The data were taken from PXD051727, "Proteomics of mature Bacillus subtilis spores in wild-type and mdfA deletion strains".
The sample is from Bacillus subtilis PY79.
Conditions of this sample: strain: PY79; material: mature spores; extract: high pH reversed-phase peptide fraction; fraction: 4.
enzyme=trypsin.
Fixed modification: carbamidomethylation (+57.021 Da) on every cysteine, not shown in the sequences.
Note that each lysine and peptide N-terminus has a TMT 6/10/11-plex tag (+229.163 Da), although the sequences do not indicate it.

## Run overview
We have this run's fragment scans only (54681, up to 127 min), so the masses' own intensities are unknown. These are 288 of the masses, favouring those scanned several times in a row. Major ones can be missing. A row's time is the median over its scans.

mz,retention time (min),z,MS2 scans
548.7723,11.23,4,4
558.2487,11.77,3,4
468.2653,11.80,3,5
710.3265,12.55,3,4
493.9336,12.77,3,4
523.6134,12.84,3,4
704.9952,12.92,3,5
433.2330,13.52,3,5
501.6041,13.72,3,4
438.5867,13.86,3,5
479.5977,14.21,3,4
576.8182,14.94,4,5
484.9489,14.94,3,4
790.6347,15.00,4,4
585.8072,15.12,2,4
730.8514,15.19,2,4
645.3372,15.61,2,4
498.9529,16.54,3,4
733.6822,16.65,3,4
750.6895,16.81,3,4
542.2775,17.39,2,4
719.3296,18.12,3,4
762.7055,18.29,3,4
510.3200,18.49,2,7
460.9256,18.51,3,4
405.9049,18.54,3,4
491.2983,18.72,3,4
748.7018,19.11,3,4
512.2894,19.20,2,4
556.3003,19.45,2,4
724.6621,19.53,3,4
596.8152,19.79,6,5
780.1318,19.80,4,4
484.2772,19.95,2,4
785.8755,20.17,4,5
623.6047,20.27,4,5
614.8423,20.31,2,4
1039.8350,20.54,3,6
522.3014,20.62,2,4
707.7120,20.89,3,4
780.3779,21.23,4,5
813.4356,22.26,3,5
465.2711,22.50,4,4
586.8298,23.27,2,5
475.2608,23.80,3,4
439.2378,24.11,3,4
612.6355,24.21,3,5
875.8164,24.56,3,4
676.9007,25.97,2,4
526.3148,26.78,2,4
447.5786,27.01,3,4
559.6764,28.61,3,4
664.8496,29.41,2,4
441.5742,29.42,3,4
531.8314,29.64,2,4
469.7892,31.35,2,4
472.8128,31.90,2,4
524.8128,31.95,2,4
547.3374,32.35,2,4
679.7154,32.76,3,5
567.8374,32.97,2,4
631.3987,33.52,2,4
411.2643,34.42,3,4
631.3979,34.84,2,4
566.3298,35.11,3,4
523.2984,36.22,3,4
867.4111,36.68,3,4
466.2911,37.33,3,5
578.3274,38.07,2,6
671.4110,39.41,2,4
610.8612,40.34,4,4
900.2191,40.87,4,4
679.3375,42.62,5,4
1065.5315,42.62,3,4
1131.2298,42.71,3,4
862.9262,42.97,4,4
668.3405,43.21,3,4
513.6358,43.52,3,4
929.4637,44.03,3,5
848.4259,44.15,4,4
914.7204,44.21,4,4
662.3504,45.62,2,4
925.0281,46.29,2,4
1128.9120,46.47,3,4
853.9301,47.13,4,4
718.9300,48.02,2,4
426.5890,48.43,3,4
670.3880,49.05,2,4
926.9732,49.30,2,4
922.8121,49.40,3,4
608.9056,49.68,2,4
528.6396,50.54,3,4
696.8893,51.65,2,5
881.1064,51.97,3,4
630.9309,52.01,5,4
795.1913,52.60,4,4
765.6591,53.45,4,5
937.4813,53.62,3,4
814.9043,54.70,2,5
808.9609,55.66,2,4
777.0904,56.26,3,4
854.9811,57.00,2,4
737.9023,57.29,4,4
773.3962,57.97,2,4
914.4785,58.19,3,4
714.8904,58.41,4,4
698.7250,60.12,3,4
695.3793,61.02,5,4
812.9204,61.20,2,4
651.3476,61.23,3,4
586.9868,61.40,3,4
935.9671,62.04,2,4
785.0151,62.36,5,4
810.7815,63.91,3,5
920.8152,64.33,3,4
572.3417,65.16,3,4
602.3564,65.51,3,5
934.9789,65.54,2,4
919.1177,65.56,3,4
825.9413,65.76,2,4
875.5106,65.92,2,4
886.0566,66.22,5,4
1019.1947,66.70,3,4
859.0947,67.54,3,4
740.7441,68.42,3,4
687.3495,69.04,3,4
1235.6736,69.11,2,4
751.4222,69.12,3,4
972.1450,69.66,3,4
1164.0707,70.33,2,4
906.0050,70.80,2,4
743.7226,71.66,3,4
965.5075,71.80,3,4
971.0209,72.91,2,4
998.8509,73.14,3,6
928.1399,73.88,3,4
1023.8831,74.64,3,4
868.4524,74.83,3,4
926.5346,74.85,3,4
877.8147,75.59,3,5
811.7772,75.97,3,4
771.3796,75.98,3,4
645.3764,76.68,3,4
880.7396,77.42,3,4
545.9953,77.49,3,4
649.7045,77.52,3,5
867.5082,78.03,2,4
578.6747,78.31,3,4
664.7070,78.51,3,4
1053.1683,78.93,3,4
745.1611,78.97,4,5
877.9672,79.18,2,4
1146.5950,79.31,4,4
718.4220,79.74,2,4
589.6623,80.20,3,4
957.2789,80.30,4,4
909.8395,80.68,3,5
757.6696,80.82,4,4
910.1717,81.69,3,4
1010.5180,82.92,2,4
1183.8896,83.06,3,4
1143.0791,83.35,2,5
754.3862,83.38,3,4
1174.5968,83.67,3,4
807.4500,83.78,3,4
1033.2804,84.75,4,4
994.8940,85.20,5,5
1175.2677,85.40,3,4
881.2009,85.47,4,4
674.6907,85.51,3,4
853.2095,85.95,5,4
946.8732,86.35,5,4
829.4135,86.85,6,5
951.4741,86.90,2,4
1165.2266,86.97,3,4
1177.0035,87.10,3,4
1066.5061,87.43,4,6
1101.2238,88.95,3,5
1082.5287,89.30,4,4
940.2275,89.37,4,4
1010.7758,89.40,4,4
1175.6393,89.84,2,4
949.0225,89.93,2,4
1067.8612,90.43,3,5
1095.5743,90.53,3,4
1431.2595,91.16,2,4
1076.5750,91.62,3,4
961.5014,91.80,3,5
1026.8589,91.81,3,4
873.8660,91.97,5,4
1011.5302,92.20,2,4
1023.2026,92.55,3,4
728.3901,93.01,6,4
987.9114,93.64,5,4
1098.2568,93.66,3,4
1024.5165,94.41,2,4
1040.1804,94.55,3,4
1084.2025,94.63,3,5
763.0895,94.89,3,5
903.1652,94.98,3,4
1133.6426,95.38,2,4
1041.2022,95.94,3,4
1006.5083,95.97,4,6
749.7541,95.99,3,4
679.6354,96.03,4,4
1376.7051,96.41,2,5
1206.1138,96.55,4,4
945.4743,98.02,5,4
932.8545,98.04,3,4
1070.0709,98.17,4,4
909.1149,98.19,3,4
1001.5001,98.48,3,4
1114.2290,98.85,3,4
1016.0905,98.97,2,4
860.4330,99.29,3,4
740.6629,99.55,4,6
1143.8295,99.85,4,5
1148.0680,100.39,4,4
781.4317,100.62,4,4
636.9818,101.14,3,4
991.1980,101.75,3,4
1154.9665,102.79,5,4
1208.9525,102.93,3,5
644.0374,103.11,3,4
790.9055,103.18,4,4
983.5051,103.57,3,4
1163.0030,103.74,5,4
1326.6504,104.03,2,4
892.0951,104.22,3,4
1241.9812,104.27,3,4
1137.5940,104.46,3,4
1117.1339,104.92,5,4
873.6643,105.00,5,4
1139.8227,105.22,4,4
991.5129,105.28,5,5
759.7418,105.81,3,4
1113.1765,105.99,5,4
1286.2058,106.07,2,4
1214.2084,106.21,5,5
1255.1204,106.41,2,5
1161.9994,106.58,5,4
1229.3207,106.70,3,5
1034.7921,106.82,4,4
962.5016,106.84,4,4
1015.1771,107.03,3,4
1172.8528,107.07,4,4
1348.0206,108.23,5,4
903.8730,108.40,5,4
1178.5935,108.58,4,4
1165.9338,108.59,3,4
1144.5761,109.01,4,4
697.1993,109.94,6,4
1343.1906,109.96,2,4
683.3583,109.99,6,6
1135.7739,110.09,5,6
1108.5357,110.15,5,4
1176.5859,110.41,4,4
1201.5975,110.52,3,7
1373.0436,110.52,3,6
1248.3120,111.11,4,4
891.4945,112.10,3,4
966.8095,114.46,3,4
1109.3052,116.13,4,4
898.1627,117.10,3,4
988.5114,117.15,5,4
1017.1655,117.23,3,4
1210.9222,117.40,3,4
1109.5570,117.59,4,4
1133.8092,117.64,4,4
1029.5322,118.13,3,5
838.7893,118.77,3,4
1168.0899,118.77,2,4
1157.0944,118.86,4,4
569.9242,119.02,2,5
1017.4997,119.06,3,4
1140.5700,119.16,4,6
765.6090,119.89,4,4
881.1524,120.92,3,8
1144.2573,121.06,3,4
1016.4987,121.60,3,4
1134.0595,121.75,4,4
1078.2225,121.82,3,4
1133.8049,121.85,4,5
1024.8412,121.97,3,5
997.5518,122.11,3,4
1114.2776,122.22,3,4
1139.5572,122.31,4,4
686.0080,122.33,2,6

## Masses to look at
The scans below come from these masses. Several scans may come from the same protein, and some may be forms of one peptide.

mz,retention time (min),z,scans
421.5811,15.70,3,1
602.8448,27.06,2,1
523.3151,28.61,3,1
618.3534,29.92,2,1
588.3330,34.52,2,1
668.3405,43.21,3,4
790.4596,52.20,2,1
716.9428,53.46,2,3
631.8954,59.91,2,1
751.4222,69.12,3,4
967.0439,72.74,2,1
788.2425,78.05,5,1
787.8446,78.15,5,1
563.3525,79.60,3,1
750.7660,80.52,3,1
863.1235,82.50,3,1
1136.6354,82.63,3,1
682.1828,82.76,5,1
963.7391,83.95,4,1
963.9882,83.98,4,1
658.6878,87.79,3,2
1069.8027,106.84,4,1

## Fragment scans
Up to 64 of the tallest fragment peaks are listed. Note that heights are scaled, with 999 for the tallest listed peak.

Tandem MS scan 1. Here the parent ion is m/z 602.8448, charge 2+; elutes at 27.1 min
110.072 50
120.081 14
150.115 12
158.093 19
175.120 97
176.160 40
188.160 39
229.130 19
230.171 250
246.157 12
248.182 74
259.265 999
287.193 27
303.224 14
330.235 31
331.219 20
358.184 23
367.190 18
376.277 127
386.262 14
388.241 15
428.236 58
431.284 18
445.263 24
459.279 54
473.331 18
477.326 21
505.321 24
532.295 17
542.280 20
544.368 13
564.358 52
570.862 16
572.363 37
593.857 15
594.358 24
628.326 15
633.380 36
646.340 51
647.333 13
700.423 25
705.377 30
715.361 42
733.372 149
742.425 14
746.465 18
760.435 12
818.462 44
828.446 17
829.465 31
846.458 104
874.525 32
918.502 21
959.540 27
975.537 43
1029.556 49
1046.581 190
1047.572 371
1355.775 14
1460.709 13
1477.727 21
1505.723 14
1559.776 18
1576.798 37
Proposed sequence: GGTSNSLIAR, very strong
From: Uncharacterized protein YwoF (ywoF, P94576)
Annotation:
158.093 y1-NH3
175.120 y1
229.130 y2-NH3
230.171 whole tag
246.157 y2
287.193 b1
445.263 b3
532.295 b4
628.326 b5-H2O
646.340 b5
705.377 a6
715.361 b6-H2O
733.372 b6
742.425 y7-H2O
760.435 y7
818.462 a7
828.446 b7-H2O
846.458 b7
918.502 y9
959.540 b8
Looks chimeric with: TGAIQEK, charge 2, m/z 602.87; its peaks: y1 376.277, b2 388.241, b3 459.279, y2 505.321, b4 572.363, y3 633.380, b5 700.423, y4 746.465, b6 829.465, y6 874.525

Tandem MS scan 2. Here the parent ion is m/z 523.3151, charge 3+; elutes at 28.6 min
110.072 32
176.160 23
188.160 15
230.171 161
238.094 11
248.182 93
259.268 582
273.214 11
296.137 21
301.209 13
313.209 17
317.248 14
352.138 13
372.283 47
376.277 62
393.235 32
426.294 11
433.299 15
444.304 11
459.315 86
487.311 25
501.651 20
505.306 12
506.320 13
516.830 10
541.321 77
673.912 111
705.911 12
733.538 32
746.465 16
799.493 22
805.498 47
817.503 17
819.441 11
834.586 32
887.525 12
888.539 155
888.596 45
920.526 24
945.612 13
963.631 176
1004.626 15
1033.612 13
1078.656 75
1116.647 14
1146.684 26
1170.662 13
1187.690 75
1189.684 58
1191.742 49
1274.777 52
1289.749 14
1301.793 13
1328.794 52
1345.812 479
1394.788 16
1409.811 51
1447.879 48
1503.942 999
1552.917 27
Proposed sequence: M[Oxidation]IN[Deamidated]ETKK, strong
From: Aspartate-semialdehyde dehydrogenase (asd, Q04797)
Annotation:
230.171 whole tag
376.277 y1
426.294 b2-CH4SO
541.321 b3-CH4SO
733.538 y2
834.586 y3
945.612 y4-H2O
963.631 y4
1078.656 y5
1191.742 y6

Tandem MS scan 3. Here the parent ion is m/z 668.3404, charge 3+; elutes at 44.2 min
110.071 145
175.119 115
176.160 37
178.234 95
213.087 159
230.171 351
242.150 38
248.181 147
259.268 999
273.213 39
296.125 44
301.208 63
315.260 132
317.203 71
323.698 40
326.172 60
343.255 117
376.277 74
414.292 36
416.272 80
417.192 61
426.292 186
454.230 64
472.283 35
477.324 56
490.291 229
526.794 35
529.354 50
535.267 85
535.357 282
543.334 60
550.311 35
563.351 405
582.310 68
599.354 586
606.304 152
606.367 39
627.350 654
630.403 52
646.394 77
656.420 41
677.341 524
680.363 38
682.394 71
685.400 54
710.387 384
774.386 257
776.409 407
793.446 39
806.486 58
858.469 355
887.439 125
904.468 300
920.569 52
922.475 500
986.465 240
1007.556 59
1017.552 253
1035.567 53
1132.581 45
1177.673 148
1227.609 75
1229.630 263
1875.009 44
Proposed sequence: IM[Oxidation]HM[Oxidation]PDLQVAATCVR, very strong
From: Aspartate-semialdehyde dehydrogenase (asd, Q04797)
Annotation:
110.071 immonium H
175.119 y1
213.087 int PD
230.171 whole tag
242.150 int LQ
315.260 a1
326.172 int PDL
343.255 b1
417.192 y3-NH3
426.292 b2-CH4SO
454.230 int PDLQ
472.283 b2-H2O
490.291 b2
535.267 y4
563.351 b3-CH4SO
599.354 a3
606.304 y5
627.350 b3
677.341 y6
710.387 b4-CH4SO
774.386 b4
776.409 y7
887.439 y8-NH3
904.468 y8
986.465 b6
1017.552 y9
1132.581 y10
1227.609 b8
1229.630 y11

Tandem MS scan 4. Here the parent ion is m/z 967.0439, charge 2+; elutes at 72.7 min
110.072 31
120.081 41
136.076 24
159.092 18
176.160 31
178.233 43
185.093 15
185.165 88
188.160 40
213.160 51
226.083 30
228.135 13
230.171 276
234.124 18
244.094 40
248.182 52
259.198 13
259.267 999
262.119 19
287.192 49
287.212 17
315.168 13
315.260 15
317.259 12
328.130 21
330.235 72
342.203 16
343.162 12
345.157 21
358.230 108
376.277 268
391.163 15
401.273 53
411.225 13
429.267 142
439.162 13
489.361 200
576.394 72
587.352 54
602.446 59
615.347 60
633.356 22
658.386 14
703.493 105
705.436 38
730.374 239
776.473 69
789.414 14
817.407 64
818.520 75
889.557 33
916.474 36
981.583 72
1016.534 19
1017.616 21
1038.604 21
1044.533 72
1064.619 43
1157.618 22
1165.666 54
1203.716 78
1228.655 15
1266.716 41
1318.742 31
Proposed sequence: GAAWN[Deamidated]SVQIAESLK, very strong
From: Aspartate-semialdehyde dehydrogenase (asd, Q04797)
Annotation:
159.092 immonium W
228.135 int VQ
230.171 whole tag
259.198 a1
287.192 b1
315.168 int SVQ
330.235 a2
358.230 b2
376.277 y1
401.273 a3
429.267 b3
489.361 y2
576.394 y3
587.352 a4
615.347 b4
705.436 y4
730.374 b5
776.473 y5
789.414 a6
817.407 b6
889.557 y6
916.474 b7
1016.534 a8
1017.616 y7
1044.533 b8
1157.618 b9
1203.716 y9
1228.655 b10
1318.742 y10

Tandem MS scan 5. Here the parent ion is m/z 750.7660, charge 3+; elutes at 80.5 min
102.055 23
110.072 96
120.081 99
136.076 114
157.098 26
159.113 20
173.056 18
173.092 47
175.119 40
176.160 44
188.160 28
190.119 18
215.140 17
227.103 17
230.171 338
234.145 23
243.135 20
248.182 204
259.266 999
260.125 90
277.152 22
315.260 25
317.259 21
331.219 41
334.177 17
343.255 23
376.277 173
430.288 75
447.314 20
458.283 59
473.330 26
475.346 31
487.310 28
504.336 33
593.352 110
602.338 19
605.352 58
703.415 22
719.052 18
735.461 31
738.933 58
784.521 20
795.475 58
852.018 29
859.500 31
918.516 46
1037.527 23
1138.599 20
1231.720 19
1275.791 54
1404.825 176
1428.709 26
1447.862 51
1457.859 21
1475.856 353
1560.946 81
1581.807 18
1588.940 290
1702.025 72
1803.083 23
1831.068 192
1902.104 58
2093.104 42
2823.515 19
Proposed sequence: unassigned

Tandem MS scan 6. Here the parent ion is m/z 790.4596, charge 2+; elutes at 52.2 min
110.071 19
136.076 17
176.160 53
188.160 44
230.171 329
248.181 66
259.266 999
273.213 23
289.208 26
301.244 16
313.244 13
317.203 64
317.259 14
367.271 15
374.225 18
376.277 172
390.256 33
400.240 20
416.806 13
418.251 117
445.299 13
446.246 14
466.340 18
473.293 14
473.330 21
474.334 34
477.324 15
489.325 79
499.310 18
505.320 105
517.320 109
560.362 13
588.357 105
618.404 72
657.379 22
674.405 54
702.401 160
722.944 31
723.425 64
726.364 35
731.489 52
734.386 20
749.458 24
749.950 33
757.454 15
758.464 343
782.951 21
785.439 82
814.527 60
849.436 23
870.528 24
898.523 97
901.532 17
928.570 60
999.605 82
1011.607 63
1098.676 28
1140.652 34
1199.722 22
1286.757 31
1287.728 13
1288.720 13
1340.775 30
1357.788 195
Proposed sequence: STVANM[Oxidation]LIEK, very strong
From: Dephospho-CoA kinase (coaE, O34932)
Annotation:
230.171 whole tag
289.208 a1
317.203 b1
376.277 y1
390.256 a2
400.240 b2-H2O
418.251 b2
489.325 a3
499.310 b3-H2O
505.320 y2
517.320 b3
560.362 a4
588.357 b4
618.404 y3
674.405 a5
702.401 b5
731.489 y4
758.464 precursor-CH4SO 2+
785.439 b6-CH4SO
814.527 y5-CH4SO
849.436 b6
898.523 b7-CH4SO
928.570 y6-CH4SO
999.605 y7-CH4SO
1011.607 b8-CH4SO
1098.676 y8-CH4SO
1140.652 b9-CH4SO
1199.722 y9-CH4SO

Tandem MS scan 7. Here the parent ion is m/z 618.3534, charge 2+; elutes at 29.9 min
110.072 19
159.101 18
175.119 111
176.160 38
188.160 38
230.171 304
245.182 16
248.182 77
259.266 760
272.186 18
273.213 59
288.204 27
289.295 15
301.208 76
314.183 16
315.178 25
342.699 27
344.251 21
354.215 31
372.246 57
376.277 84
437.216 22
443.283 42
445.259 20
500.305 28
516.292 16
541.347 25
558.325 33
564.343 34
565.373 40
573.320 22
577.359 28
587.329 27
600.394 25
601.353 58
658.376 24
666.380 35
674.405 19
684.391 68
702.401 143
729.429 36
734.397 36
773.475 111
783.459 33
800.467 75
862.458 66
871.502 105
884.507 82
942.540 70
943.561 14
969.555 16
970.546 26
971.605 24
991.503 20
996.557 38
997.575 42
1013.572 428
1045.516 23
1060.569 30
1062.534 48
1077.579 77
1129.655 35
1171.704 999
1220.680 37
Proposed sequence: AAAGTTVM[Oxidation]IR, strong
From: Uncharacterized protein YwoF (ywoF, P94576)
Annotation:
175.119 y1
230.171 whole tag
273.213 a1
288.204 y2
301.208 b1
344.251 a2
372.246 b2
443.283 b3
500.305 b4
601.353 b5
674.405 a6
684.391 b6-H2O
702.401 b6
729.429 y7-CH4SO
783.459 b7-H2O
800.467 y8-CH4SO
871.502 y9-CH4SO
884.507 b8-CH4SO

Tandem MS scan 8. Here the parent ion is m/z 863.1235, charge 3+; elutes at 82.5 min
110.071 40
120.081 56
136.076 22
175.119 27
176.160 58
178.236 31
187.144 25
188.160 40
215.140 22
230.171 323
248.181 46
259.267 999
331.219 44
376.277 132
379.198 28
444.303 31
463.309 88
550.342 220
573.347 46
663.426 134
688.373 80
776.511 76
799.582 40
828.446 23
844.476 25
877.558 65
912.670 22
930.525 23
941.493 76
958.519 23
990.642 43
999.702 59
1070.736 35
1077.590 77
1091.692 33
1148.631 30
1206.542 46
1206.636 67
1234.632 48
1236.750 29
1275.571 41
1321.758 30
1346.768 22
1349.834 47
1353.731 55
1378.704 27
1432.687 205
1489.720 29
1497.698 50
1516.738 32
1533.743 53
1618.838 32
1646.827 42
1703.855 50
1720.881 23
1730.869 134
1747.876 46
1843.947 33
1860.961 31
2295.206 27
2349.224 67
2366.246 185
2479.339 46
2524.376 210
Proposed sequence: TLEDRNFEM[Oxidation]DTLTLLSSK, strong
From: Aspartate-semialdehyde dehydrogenase (asd, Q04797)
Annotation:
120.081 immonium F
230.171 whole tag
331.219 b1
376.277 y1
444.303 b2
463.309 y2
550.342 y3
573.347 b3
663.426 y4
688.373 b4
776.511 y5
844.476 b5
877.558 y6
930.525 a6
941.493 b6-NH3
958.519 b6
990.642 y7
1091.692 y8
1206.636 a8
1234.632 b8
1432.687 b10-CH4SO
1533.743 b11-CH4SO
1646.827 b12-CH4SO
1747.876 b13-CH4SO
1860.961 b14-CH4SO

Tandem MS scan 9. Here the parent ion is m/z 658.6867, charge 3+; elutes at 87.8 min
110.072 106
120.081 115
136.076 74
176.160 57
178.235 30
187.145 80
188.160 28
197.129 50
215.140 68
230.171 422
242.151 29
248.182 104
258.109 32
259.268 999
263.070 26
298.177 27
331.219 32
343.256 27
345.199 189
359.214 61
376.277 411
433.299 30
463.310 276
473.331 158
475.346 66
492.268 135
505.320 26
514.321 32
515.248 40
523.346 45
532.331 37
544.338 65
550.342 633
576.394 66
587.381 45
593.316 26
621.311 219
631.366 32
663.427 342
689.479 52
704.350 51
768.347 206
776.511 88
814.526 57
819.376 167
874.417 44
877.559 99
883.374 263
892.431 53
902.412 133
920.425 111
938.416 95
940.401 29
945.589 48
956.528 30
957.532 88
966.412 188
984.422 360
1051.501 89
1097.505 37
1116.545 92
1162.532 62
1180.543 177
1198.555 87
Against scan 8, this peptide measures about 613.31 Da lighter. Shared peaks include scan 8's y1, y2, y3, y4, y5 and y6. Shifted by that mass: scan 8's b6 to 345.199 (b1 here), b8 to 621.311 (b3 here).
Proposed sequence: N[Deamidated]FEM[Oxidation]DTLTLLSSK, very strong
From: Aspartate-semialdehyde dehydrogenase (asd, Q04797)
Annotation:
120.081 immonium F
187.145 int TL-CO
197.129 int TL-H2O
215.140 int TL
230.171 whole tag
263.070 int M[Oxidation]D
345.199 b1
376.277 y1
463.310 y2
492.268 b2
532.331 y3-H2O
550.342 y3
593.316 a3
621.311 b3
663.427 y4
704.350 b4-CH4SO
768.347 b4
776.511 y5
819.376 b5-CH4SO
877.559 y6
883.374 b5
920.425 b6-CH4SO
966.412 b6-H2O
984.422 b6
1097.505 b7
1180.543 b8-H2O
1198.555 b8

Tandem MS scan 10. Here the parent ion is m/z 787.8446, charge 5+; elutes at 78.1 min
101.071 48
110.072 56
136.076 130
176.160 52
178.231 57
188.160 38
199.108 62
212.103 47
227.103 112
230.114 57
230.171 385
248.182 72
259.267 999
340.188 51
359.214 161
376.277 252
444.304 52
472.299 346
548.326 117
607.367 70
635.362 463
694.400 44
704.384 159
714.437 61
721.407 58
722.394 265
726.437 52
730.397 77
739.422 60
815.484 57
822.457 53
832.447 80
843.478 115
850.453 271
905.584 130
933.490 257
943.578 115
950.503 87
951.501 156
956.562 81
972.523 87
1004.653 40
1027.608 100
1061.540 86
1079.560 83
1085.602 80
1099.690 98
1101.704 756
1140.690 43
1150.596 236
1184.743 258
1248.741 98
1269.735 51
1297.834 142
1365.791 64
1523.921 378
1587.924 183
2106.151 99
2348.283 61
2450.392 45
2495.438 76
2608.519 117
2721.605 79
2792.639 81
Proposed sequence: ELYSQTQAILNKEEIEPEIM[Oxidation]PVKGDK, very strong
From: Aspartate-semialdehyde dehydrogenase (asd, Q04797)
Annotation:
101.071 immonium Q
136.076 immonium Y
199.108 int EP-CO
212.103 int QT-H2O
227.103 int EP
230.114 int QT
230.171 whole tag
340.188 int IEP
359.214 b1
376.277 y1
444.304 a2
472.299 b2
548.326 y3
607.367 a3
635.362 b3
694.400 a4
704.384 b4-H2O
714.437 int LNKE
722.394 b4
726.437 int PVKGD
730.397 int NKEE
822.457 a5
832.447 b5-H2O
850.453 b5
905.584 y4
933.490 b6-H2O
951.501 b6
1004.653 y5
1061.540 b7-H2O
1079.560 b7
1101.704 y6
1150.596 b8
1184.743 y7-CH4SO
1248.741 y7
1297.834 y8-CH4SO
1523.921 y10-CH4SO
1587.924 y10
2106.151 b14
2348.283 b16
2495.438 y16-CH4SO
2608.519 y17-CH4SO
2721.605 y18-CH4SO
2792.639 y19-CH4SO

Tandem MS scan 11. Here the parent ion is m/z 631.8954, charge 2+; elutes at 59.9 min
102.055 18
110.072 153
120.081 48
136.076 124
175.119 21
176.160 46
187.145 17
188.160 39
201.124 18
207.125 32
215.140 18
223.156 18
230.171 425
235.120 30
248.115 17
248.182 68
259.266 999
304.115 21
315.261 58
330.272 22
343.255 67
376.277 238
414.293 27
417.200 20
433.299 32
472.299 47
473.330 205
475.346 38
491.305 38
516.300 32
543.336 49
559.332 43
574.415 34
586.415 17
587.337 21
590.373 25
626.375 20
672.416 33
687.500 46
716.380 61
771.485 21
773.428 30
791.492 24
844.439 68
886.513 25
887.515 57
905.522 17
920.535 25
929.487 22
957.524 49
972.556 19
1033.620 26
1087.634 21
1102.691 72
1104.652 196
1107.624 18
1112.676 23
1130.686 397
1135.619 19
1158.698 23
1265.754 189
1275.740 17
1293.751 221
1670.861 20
Proposed sequence: LESLVDK picked at isotope +1, moderate
From: Dephospho-CoA kinase (coaE, O34932), if the peptide is right
Annotation:
102.055 immonium E
230.171 whole tag
315.261 a1
343.255 b1
376.277 y1
472.299 b2
491.305 y2
559.332 b3
590.373 y3
672.416 b4
771.485 b5
886.513 b6
887.515 b6 iso1

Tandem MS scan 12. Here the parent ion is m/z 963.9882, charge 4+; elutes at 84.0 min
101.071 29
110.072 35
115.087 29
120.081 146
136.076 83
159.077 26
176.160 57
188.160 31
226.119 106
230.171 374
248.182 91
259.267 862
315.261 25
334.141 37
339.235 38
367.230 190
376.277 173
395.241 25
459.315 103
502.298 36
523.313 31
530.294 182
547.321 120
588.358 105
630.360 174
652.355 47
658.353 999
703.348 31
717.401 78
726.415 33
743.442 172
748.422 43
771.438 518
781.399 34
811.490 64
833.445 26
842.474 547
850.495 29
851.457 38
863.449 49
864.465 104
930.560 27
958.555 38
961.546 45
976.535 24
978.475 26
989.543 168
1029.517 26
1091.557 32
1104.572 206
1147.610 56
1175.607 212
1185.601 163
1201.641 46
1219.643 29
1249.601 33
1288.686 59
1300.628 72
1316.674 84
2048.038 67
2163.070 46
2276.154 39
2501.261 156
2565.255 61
Proposed sequence: HYQIAFN[Deamidated]AIPQIDKFQDN[Deamidated]GYTFEEM[Oxidation]K, strong / HYQIAFN[Deamidated]AIPQ[Deamidated]IDKFQDNGYTFEEM[Oxidation]K, very weak
From: Aspartate-semialdehyde dehydrogenase (asd, Q04797)
Annotation (best match):
101.071 immonium Q
110.072 immonium H
120.081 immonium F
136.076 immonium Y
226.119 int PQ
230.171 whole tag
334.141 int AFN[Deamidated]
339.235 a1
367.230 b1
376.277 y1
459.315 y2-CH4SO
502.298 a2
523.313 y2
530.294 b2
588.358 y3-CH4SO
630.360 a3
652.355 y3
658.353 b3
717.401 y4-CH4SO
743.442 a4
748.422 int DKFQ
771.438 b4
781.399 y4
811.490 int PQIDK
842.474 b5
864.465 y5-CH4SO
958.555 int PQIDKF
961.546 a6
989.543 b6
1029.517 y6
1104.572 b7
1147.610 a8
1175.607 b8
1185.601 y8-CH4SO
1249.601 y8
1288.686 b9
1300.628 y9-CH4SO
2048.038 y13-CH4SO
2163.070 y14-CH4SO
2276.154 y15-CH4SO
2501.261 y17-CH4SO
2565.255 y17

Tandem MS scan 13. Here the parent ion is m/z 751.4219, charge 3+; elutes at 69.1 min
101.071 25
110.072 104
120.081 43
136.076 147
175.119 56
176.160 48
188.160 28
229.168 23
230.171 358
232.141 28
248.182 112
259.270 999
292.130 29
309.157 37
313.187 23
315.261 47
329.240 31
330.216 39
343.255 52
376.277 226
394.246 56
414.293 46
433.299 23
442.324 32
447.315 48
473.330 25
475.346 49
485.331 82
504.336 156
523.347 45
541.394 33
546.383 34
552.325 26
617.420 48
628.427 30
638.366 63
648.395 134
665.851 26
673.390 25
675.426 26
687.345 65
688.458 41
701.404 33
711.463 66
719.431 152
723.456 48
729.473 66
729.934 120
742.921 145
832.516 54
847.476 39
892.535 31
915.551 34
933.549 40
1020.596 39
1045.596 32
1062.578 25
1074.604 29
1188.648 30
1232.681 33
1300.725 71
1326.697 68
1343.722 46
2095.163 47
Proposed sequence: VIVSTYQAVSGAGN[Deamidated]EAVK, strong
From: Aspartate-semialdehyde dehydrogenase (asd, Q04797)
Annotation:
101.071 immonium Q
136.076 immonium Y
230.171 whole tag
329.240 b1
376.277 y1
442.324 b2
475.346 y2
541.394 b3
546.383 y3
628.427 b4
675.426 y4
711.463 b5-H2O
729.473 b5
847.476 y6
892.535 b6
1020.596 b7
1074.604 b8-NH3
1232.681 y11

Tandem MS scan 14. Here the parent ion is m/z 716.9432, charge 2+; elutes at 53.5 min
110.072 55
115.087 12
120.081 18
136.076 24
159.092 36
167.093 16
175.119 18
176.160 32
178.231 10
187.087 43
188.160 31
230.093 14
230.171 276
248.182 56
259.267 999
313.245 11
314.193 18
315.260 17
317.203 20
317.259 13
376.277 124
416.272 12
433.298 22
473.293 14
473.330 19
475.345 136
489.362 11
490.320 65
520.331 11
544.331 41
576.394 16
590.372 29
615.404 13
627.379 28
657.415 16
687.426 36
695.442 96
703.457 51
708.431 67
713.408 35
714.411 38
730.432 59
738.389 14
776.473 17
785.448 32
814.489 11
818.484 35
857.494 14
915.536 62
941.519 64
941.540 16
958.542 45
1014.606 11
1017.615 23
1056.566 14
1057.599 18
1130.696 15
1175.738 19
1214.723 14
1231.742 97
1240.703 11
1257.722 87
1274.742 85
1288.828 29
Compared with scan 4, this peptide measures about 500.20 Da lighter. Recurring here: that scan's y1, y2, y3, y5 and y7. Moved by the same mass: that scan's b6 to 317.203 (b1 here), b7 to 416.272 (b2 here), b8 to 544.331 (b3 here), b9 to 657.415 (b4 here).
Proposed sequence: SVQIAESLK, strong
From: Aspartate-semialdehyde dehydrogenase (asd, Q04797)
Annotation:
230.171 whole tag
317.203 b1
376.277 y1
416.272 b2
489.362 y2
544.331 b3
576.394 y3
657.415 b4
687.426 y4-H2O
708.431 precursor-NH3 2+
776.473 y5
857.494 b6
1017.615 y7

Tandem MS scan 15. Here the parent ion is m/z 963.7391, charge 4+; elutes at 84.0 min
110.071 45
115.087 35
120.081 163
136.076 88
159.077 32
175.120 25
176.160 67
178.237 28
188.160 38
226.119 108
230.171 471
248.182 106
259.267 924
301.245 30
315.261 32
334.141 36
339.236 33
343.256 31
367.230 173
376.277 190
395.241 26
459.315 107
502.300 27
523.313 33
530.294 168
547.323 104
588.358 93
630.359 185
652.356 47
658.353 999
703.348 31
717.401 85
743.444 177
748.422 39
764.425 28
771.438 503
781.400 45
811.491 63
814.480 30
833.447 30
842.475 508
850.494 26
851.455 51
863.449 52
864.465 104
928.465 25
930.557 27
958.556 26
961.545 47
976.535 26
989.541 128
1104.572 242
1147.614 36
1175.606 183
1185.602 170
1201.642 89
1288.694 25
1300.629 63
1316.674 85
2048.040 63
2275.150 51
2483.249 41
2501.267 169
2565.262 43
Against scan 12, this peptide measures about 1.00 Da lighter. Shared peaks include scan 12's b6, b7, b8, b9, y1, y2, y3 and y4.
Proposed sequence: HYQIAFN[Deamidated]AIPQIDKFQDNGYTFEEM[Oxidation]K, very strong
From: Aspartate-semialdehyde dehydrogenase (asd, Q04797)
Annotation:
110.071 immonium H
120.081 immonium F
136.076 immonium Y
226.119 int PQ
230.171 whole tag
334.141 int AFN[Deamidated]
339.236 a1
367.230 b1
376.277 y1
459.315 y2-CH4SO
502.300 a2
523.313 y2
530.294 b2
588.358 y3-CH4SO
630.359 a3
652.356 y3
658.353 b3
717.401 y4-CH4SO
743.444 a4
748.422 int DKFQ
771.438 b4
781.400 y4
811.491 int PQIDK
814.480 a5
842.475 b5
864.465 y5-CH4SO
928.465 y5
958.556 int PQIDKF
961.545 a6
989.541 b6
1104.572 b7
1147.614 a8
1175.606 b8
1185.602 y8-CH4SO
1288.694 b9

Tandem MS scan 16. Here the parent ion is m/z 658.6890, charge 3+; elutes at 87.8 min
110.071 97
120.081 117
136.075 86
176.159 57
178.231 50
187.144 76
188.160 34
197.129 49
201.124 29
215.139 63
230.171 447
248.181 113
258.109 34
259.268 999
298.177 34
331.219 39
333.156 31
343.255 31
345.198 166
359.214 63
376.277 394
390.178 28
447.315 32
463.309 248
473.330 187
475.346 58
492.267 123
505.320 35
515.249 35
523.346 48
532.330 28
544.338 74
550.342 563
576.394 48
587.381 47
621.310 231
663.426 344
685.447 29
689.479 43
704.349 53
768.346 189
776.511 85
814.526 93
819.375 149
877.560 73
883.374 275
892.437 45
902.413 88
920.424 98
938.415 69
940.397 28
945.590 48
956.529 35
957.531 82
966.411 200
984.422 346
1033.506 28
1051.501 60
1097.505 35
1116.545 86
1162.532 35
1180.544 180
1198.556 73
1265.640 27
The same precursor as scan 9 and at about the same time. Recurring here: scan 9's b7, b8, y1, y2, y3, y4, y5 and y6.
Proposed sequence: N[Deamidated]FEM[Oxidation]DTLTLLSSK, very strong
From: Aspartate-semialdehyde dehydrogenase (asd, Q04797)
Annotation:
120.081 immonium F
187.144 int TL-CO
197.129 int TL-H2O
201.124 int LS
215.139 int TL
230.171 whole tag
345.198 b1
376.277 y1
463.309 y2
492.267 b2
532.330 y3-H2O
550.342 y3
621.310 b3
663.426 y4
704.349 b4-CH4SO
768.346 b4
776.511 y5
819.375 b5-CH4SO
877.560 y6
883.374 b5
920.424 b6-CH4SO
966.411 b6-H2O
984.422 b6
1033.506 b7-CH4SO
1097.505 b7
1180.544 b8-H2O
1198.556 b8

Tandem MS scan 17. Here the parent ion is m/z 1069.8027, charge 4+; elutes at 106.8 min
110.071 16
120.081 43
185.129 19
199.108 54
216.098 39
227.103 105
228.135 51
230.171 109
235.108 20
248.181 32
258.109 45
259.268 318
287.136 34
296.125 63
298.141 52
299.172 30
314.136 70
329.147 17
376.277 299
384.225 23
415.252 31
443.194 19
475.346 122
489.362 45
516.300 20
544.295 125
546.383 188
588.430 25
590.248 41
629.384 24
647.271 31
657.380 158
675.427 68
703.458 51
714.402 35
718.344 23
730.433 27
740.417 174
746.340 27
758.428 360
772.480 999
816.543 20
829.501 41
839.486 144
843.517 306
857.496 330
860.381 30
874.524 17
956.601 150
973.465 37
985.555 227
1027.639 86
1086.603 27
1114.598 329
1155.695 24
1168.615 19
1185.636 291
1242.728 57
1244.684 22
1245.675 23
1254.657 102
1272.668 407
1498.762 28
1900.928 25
Proposed sequence: GQELTVQEASPESFEGVNIALFSAGGSVSQALAPEAVK, strong
From: Aspartate-semialdehyde dehydrogenase (asd, Q04797)
Annotation:
120.081 immonium F
185.129 int IA
199.108 int PE-CO
216.098 int SQ
227.103 int PE
228.135 int VQ
230.171 whole tag
235.108 int SF
258.109 int QE
287.136 int SQA
296.125 int SPE-H2O
298.141 int APE
299.172 int NIA
314.136 int SPE
329.147 int QEA
376.277 y1
384.225 int GVNI
415.252 b2
475.346 y2
516.300 a3
544.295 b3
546.383 y3
590.248 int PESFE
629.384 a4
647.271 int PESFEG
657.380 b4
675.427 y4
730.433 a5
740.417 b5-H2O
758.428 b5
772.480 y5
829.501 a6
839.486 b6-H2O
843.517 y6
857.496 b6
956.601 y7
985.555 b7
1027.639 y8
1086.603 a8
1114.598 b8
1155.695 y9
1168.615 b9-NH3
1185.636 b9
1242.728 y10
1254.657 b10-H2O
1272.668 b10
1498.762 b12
1900.928 b16-H2O

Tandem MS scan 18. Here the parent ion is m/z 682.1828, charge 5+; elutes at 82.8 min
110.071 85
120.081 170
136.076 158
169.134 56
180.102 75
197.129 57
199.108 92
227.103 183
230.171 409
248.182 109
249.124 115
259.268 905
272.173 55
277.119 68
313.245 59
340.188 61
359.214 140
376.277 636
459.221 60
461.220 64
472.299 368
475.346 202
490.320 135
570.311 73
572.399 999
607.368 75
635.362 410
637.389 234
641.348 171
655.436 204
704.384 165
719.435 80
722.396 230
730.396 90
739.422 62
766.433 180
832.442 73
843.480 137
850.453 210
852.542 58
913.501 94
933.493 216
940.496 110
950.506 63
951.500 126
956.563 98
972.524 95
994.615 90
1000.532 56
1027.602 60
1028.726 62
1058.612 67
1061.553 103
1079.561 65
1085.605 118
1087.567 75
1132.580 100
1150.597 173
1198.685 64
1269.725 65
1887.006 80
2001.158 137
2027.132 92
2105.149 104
Proposed sequence: ELYSQTQAILNKEEIEPEIM[Oxidation]PVK picked at isotope +1, strong
From: Aspartate-semialdehyde dehydrogenase (asd, Q04797)
Annotation:
136.076 immonium Y
169.134 int PV-CO
197.129 int PV
199.108 int EP-CO
227.103 int EP
230.171 whole tag
340.188 int IEP
359.214 b1
376.277 y1
472.299 b2
475.346 y2
572.399 y3
607.368 a3
635.362 b3
655.436 y4-CH4SO
704.384 b4-H2O
719.435 y4
722.396 b4
730.396 int NKEE
832.442 b5-H2O
850.453 b5
933.493 b6-H2O
951.500 b6
994.615 y7-CH4SO
1058.612 y7
1061.553 b7-H2O
1079.561 b7
1132.580 b8-H2O
1150.597 b8
1269.725 y18-H2O 2+

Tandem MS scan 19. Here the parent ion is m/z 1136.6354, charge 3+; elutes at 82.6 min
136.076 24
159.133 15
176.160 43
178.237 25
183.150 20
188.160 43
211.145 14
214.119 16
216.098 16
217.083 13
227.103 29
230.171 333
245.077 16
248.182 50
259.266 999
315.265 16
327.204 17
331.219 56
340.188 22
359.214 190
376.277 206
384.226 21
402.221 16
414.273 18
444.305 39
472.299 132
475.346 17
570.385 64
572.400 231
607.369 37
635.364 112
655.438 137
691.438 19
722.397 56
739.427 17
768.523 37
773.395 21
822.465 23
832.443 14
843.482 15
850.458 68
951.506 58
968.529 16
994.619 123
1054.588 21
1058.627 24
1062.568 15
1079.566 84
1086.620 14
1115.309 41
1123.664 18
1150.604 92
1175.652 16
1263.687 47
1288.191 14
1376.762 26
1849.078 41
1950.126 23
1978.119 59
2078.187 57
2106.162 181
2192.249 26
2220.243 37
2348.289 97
Proposed sequence: ELYSQTQAILNKEEIEPEIM[Oxidation]PVK picked at isotope +2, strong / ELYSQTQAILN[Deamidated]KEEIEPEIM[Oxidation]PVK picked at isotope +1, very weak
From: Aspartate-semialdehyde dehydrogenase (asd, Q04797)
Annotation (best match):
136.076 immonium Y
216.098 int SQ
227.103 int EP
230.171 whole tag
331.219 a1
340.188 int IEP
359.214 b1
376.277 y1
444.305 a2
472.299 b2
475.346 y2
572.400 y3
607.369 a3
635.364 b3
655.438 y4-CH4SO
722.397 b4
768.523 y5-CH4SO
822.465 a5
832.443 b5-H2O
850.458 b5
951.506 b6
994.619 y7-CH4SO
1058.627 y7
1079.566 b7
1123.664 y8-CH4SO
1150.604 b8
1263.687 b9
1376.762 b10
2106.162 b14
2348.289 b16

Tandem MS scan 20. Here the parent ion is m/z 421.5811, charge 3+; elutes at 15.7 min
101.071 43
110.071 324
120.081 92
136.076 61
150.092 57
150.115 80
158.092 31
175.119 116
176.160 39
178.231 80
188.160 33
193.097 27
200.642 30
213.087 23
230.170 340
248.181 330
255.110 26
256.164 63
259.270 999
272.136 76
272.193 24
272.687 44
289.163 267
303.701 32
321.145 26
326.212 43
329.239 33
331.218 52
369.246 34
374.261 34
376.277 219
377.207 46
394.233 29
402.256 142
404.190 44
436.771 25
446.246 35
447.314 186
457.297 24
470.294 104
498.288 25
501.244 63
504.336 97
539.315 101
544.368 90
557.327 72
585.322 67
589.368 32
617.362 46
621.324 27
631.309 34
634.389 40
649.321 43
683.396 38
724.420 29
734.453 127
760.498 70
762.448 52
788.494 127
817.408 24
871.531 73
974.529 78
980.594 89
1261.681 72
Proposed sequence: TAHGYGAK, very strong
From: Fructosamine kinase FrlD (frlD, O32153)
Annotation:
110.071 immonium H
136.076 immonium Y
230.170 whole tag
331.218 b1
374.261 a2
376.277 y1
402.256 b2
447.314 y2
504.336 y3
539.315 b3
724.420 y5

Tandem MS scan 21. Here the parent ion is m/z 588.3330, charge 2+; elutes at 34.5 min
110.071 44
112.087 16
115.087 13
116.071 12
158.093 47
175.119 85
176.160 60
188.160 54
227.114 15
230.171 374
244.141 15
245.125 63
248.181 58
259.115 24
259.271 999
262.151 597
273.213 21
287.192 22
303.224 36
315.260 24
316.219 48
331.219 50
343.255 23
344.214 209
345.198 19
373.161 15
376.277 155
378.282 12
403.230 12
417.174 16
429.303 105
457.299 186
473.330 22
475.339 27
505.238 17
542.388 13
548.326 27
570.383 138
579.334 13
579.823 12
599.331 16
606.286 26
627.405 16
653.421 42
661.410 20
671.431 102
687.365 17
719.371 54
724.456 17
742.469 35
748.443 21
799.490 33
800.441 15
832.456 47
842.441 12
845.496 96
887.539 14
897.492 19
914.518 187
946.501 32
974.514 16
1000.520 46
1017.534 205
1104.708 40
Proposed sequence: NILTAGDSR, very strong
From: Uncharacterized protein YwoF (ywoF, P94576)
Annotation:
112.087 immonium R-NH3
158.093 y1-NH3
175.119 y1
230.171 whole tag
244.141 y2-H2O
245.125 y2-NH3
262.151 y2
316.219 a1
344.214 b1
417.174 y4-NH3
429.303 a2
457.299 b2
505.238 y5
542.388 a3
570.383 b3
579.334 precursor-H2O 2+
579.823 precursor-NH3 2+
606.286 y6
653.421 b4-H2O
671.431 b4
719.371 y7
724.456 b5-H2O
742.469 b5
799.490 b6
832.456 y8
897.492 b7-NH3
914.518 b7

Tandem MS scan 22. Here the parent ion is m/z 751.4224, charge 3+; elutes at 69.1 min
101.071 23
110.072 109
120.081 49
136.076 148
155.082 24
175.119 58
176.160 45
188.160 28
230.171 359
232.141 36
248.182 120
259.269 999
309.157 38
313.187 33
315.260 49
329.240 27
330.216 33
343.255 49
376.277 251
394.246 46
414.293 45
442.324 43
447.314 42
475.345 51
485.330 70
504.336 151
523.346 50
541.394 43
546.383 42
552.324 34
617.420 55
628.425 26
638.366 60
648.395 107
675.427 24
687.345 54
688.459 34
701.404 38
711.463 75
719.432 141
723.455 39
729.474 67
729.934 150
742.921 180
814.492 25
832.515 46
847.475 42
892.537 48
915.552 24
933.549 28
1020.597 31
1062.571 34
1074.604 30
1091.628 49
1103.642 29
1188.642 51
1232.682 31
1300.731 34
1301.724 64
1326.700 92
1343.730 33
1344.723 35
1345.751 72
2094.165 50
The same precursor as scan 13 and at about the same time. The peaks in common include scan 13's b6, b7, y1, y2, y3, y4, y6 and y11.
Proposed sequence: VIVSTYQAVSGAGN[Deamidated]EAVK, strong
From: Aspartate-semialdehyde dehydrogenase (asd, Q04797)
Annotation:
101.071 immonium Q
136.076 immonium Y
230.171 whole tag
329.240 b1
376.277 y1
442.324 b2
475.345 y2
541.394 b3
546.383 y3
628.425 b4
675.427 y4
711.463 b5-H2O
729.474 b5
847.475 y6
892.537 b6
1020.597 b7
1062.571 y9
1074.604 b8-NH3
1091.628 b8
1232.682 y11

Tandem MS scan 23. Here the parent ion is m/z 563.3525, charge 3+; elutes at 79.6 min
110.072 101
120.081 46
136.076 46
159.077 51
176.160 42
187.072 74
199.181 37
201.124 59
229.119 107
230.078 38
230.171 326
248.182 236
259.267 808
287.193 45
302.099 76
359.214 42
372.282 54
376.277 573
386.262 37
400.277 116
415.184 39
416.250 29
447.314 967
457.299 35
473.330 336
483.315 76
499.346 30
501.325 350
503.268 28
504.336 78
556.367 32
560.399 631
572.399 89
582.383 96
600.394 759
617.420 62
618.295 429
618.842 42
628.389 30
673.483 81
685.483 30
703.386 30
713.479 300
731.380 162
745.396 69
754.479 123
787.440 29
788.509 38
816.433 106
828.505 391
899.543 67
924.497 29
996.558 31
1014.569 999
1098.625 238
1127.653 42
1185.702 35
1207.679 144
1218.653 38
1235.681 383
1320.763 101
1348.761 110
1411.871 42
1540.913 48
Proposed sequence: GITVIDADIIAK picked at isotope +1, very strong
From: Dephospho-CoA kinase (coaE, O34932)
Annotation:
159.077 int DA-CO
187.072 int DA
201.124 int TV
229.119 int ID
230.171 whole tag
287.193 b1
302.099 int DAD
372.282 a2
376.277 y1
400.277 b2
415.184 int IDAD
447.314 y2
473.330 a3
483.315 b3-H2O
501.325 b3
560.399 y3
572.399 a4
582.383 b4-H2O
600.394 b4
673.483 y4
685.483 a5
713.479 b5
788.509 y5
828.505 b6
899.543 b7
996.558 b8-H2O
1014.569 b8
1127.653 b9

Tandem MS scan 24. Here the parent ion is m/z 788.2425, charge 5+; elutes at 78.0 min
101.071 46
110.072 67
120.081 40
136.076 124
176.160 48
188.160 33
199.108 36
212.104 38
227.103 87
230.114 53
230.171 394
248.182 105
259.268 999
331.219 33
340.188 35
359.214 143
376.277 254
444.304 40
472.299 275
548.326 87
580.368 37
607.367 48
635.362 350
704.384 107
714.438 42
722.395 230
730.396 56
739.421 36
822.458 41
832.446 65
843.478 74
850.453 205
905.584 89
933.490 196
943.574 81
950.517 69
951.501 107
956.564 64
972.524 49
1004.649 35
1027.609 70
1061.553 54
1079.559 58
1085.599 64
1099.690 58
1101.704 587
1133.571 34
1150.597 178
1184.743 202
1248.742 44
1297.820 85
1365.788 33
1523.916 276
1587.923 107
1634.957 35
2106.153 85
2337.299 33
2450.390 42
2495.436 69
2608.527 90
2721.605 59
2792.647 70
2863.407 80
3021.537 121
Proposed sequence: ELYSQTQAILNKEEIEPEIM[Oxidation]PVKGDK picked at isotope +2, strong / ELYSQTQAILN[Deamidated]KEEIEPEIM[Oxidation]PVKGDK picked at isotope +1, very weak
From: Aspartate-semialdehyde dehydrogenase (asd, Q04797)
Annotation (best match):
101.071 immonium Q
136.076 immonium Y
199.108 int EP-CO
212.104 int QT-H2O
227.103 int EP
230.114 int QT
230.171 whole tag
331.219 a1
340.188 int IEP
359.214 b1
376.277 y1
444.304 a2
472.299 b2
548.326 y3
607.367 a3
635.362 b3
704.384 b4-H2O
714.438 int LNKE
722.395 b4
730.396 int NKEE
822.458 a5
832.446 b5-H2O
850.453 b5
905.584 y4
933.490 b6-H2O
951.501 b6
1004.649 y5
1061.553 b7-H2O
1079.559 b7
1101.704 y6
1133.571 b8-NH3
1150.597 b8
1184.743 y7-CH4SO
1248.742 y7
1297.820 y8-CH4SO
1523.916 y10-CH4SO
1587.923 y10
2106.153 b14
2495.436 y16-CH4SO
2608.527 y17-CH4SO
2721.605 y18-CH4SO
2792.647 y19-CH4SO

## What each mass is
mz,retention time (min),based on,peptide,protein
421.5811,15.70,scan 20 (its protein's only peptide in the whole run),TAHGYGAK,frlD (rests on one peptide)
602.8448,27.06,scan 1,GGTSNSLIAR,ywoF
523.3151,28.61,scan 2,M[Oxidation]IN[Deamidated]ETKK,asd
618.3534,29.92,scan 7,AAAGTTVM[Oxidation]IR,ywoF
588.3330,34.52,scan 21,NILTAGDSR,ywoF
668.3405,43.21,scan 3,IM[Oxidation]HM[Oxidation]PDLQVAATCVR,asd
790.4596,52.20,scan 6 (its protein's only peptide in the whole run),STVANM[Oxidation]LIEK,coaE (rests on one peptide)
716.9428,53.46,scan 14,SVQIAESLK,asd
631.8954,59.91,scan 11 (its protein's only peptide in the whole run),LESLVDK picked at isotope +1 (uncertain),"coaE, if the peptide is right (rests on one peptide)"
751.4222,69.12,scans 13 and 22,VIVSTYQAVSGAGN[Deamidated]EAVK,asd
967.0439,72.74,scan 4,GAAWN[Deamidated]SVQIAESLK,asd
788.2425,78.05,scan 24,ELYSQTQAILNKEEIEPEIM[Oxidation]PVKGDK picked at isotope +2,asd
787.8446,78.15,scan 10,ELYSQTQAILNKEEIEPEIM[Oxidation]PVKGDK,asd
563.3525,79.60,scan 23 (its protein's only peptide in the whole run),GITVIDADIIAK picked at isotope +1,coaE (rests on one peptide)
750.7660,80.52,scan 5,unassigned,-
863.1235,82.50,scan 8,TLEDRNFEM[Oxidation]DTLTLLSSK,asd
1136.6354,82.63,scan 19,ELYSQTQAILNKEEIEPEIM[Oxidation]PVK picked at isotope +2,asd
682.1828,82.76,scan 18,ELYSQTQAILNKEEIEPEIM[Oxidation]PVK picked at isotope +1,asd
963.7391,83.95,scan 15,HYQIAFN[Deamidated]AIPQIDKFQDNGYTFEEM[Oxidation]K,asd
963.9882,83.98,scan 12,HYQIAFN[Deamidated]AIPQIDKFQDN[Deamidated]GYTFEEM[Oxidation]K (site uncertain),asd
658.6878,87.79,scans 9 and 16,N[Deamidated]FEM[Oxidation]DTLTLLSSK,asd
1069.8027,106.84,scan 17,GQELTVQEASPESFEGVNIALFSAGGSVSQALAPEAVK,asd

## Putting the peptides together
- Scans 1, 7 and 21: 3 peptides of Uncharacterized protein YwoF (ywoF, P94576). These scans cover residues 64-73, 340-349 and 379-387 of its 468 residues.
- Scans 2, 3, 4, 8, 9, 10, 12, 13, 14, 15, 16, 17, 18, 19, 22 and 24: 11 peptides of Aspartate-semialdehyde dehydrogenase (asd, Q04797). These scans cover residues 23-40, 51-88, 151-194, 196-243 and 328-341 of its 346 residues.
- Scans 6 and 23: 2 peptides of Dephospho-CoA kinase (coaE, O34932). These scans cover residues 16-37 of its 197 residues. Scan 11 may belong here too.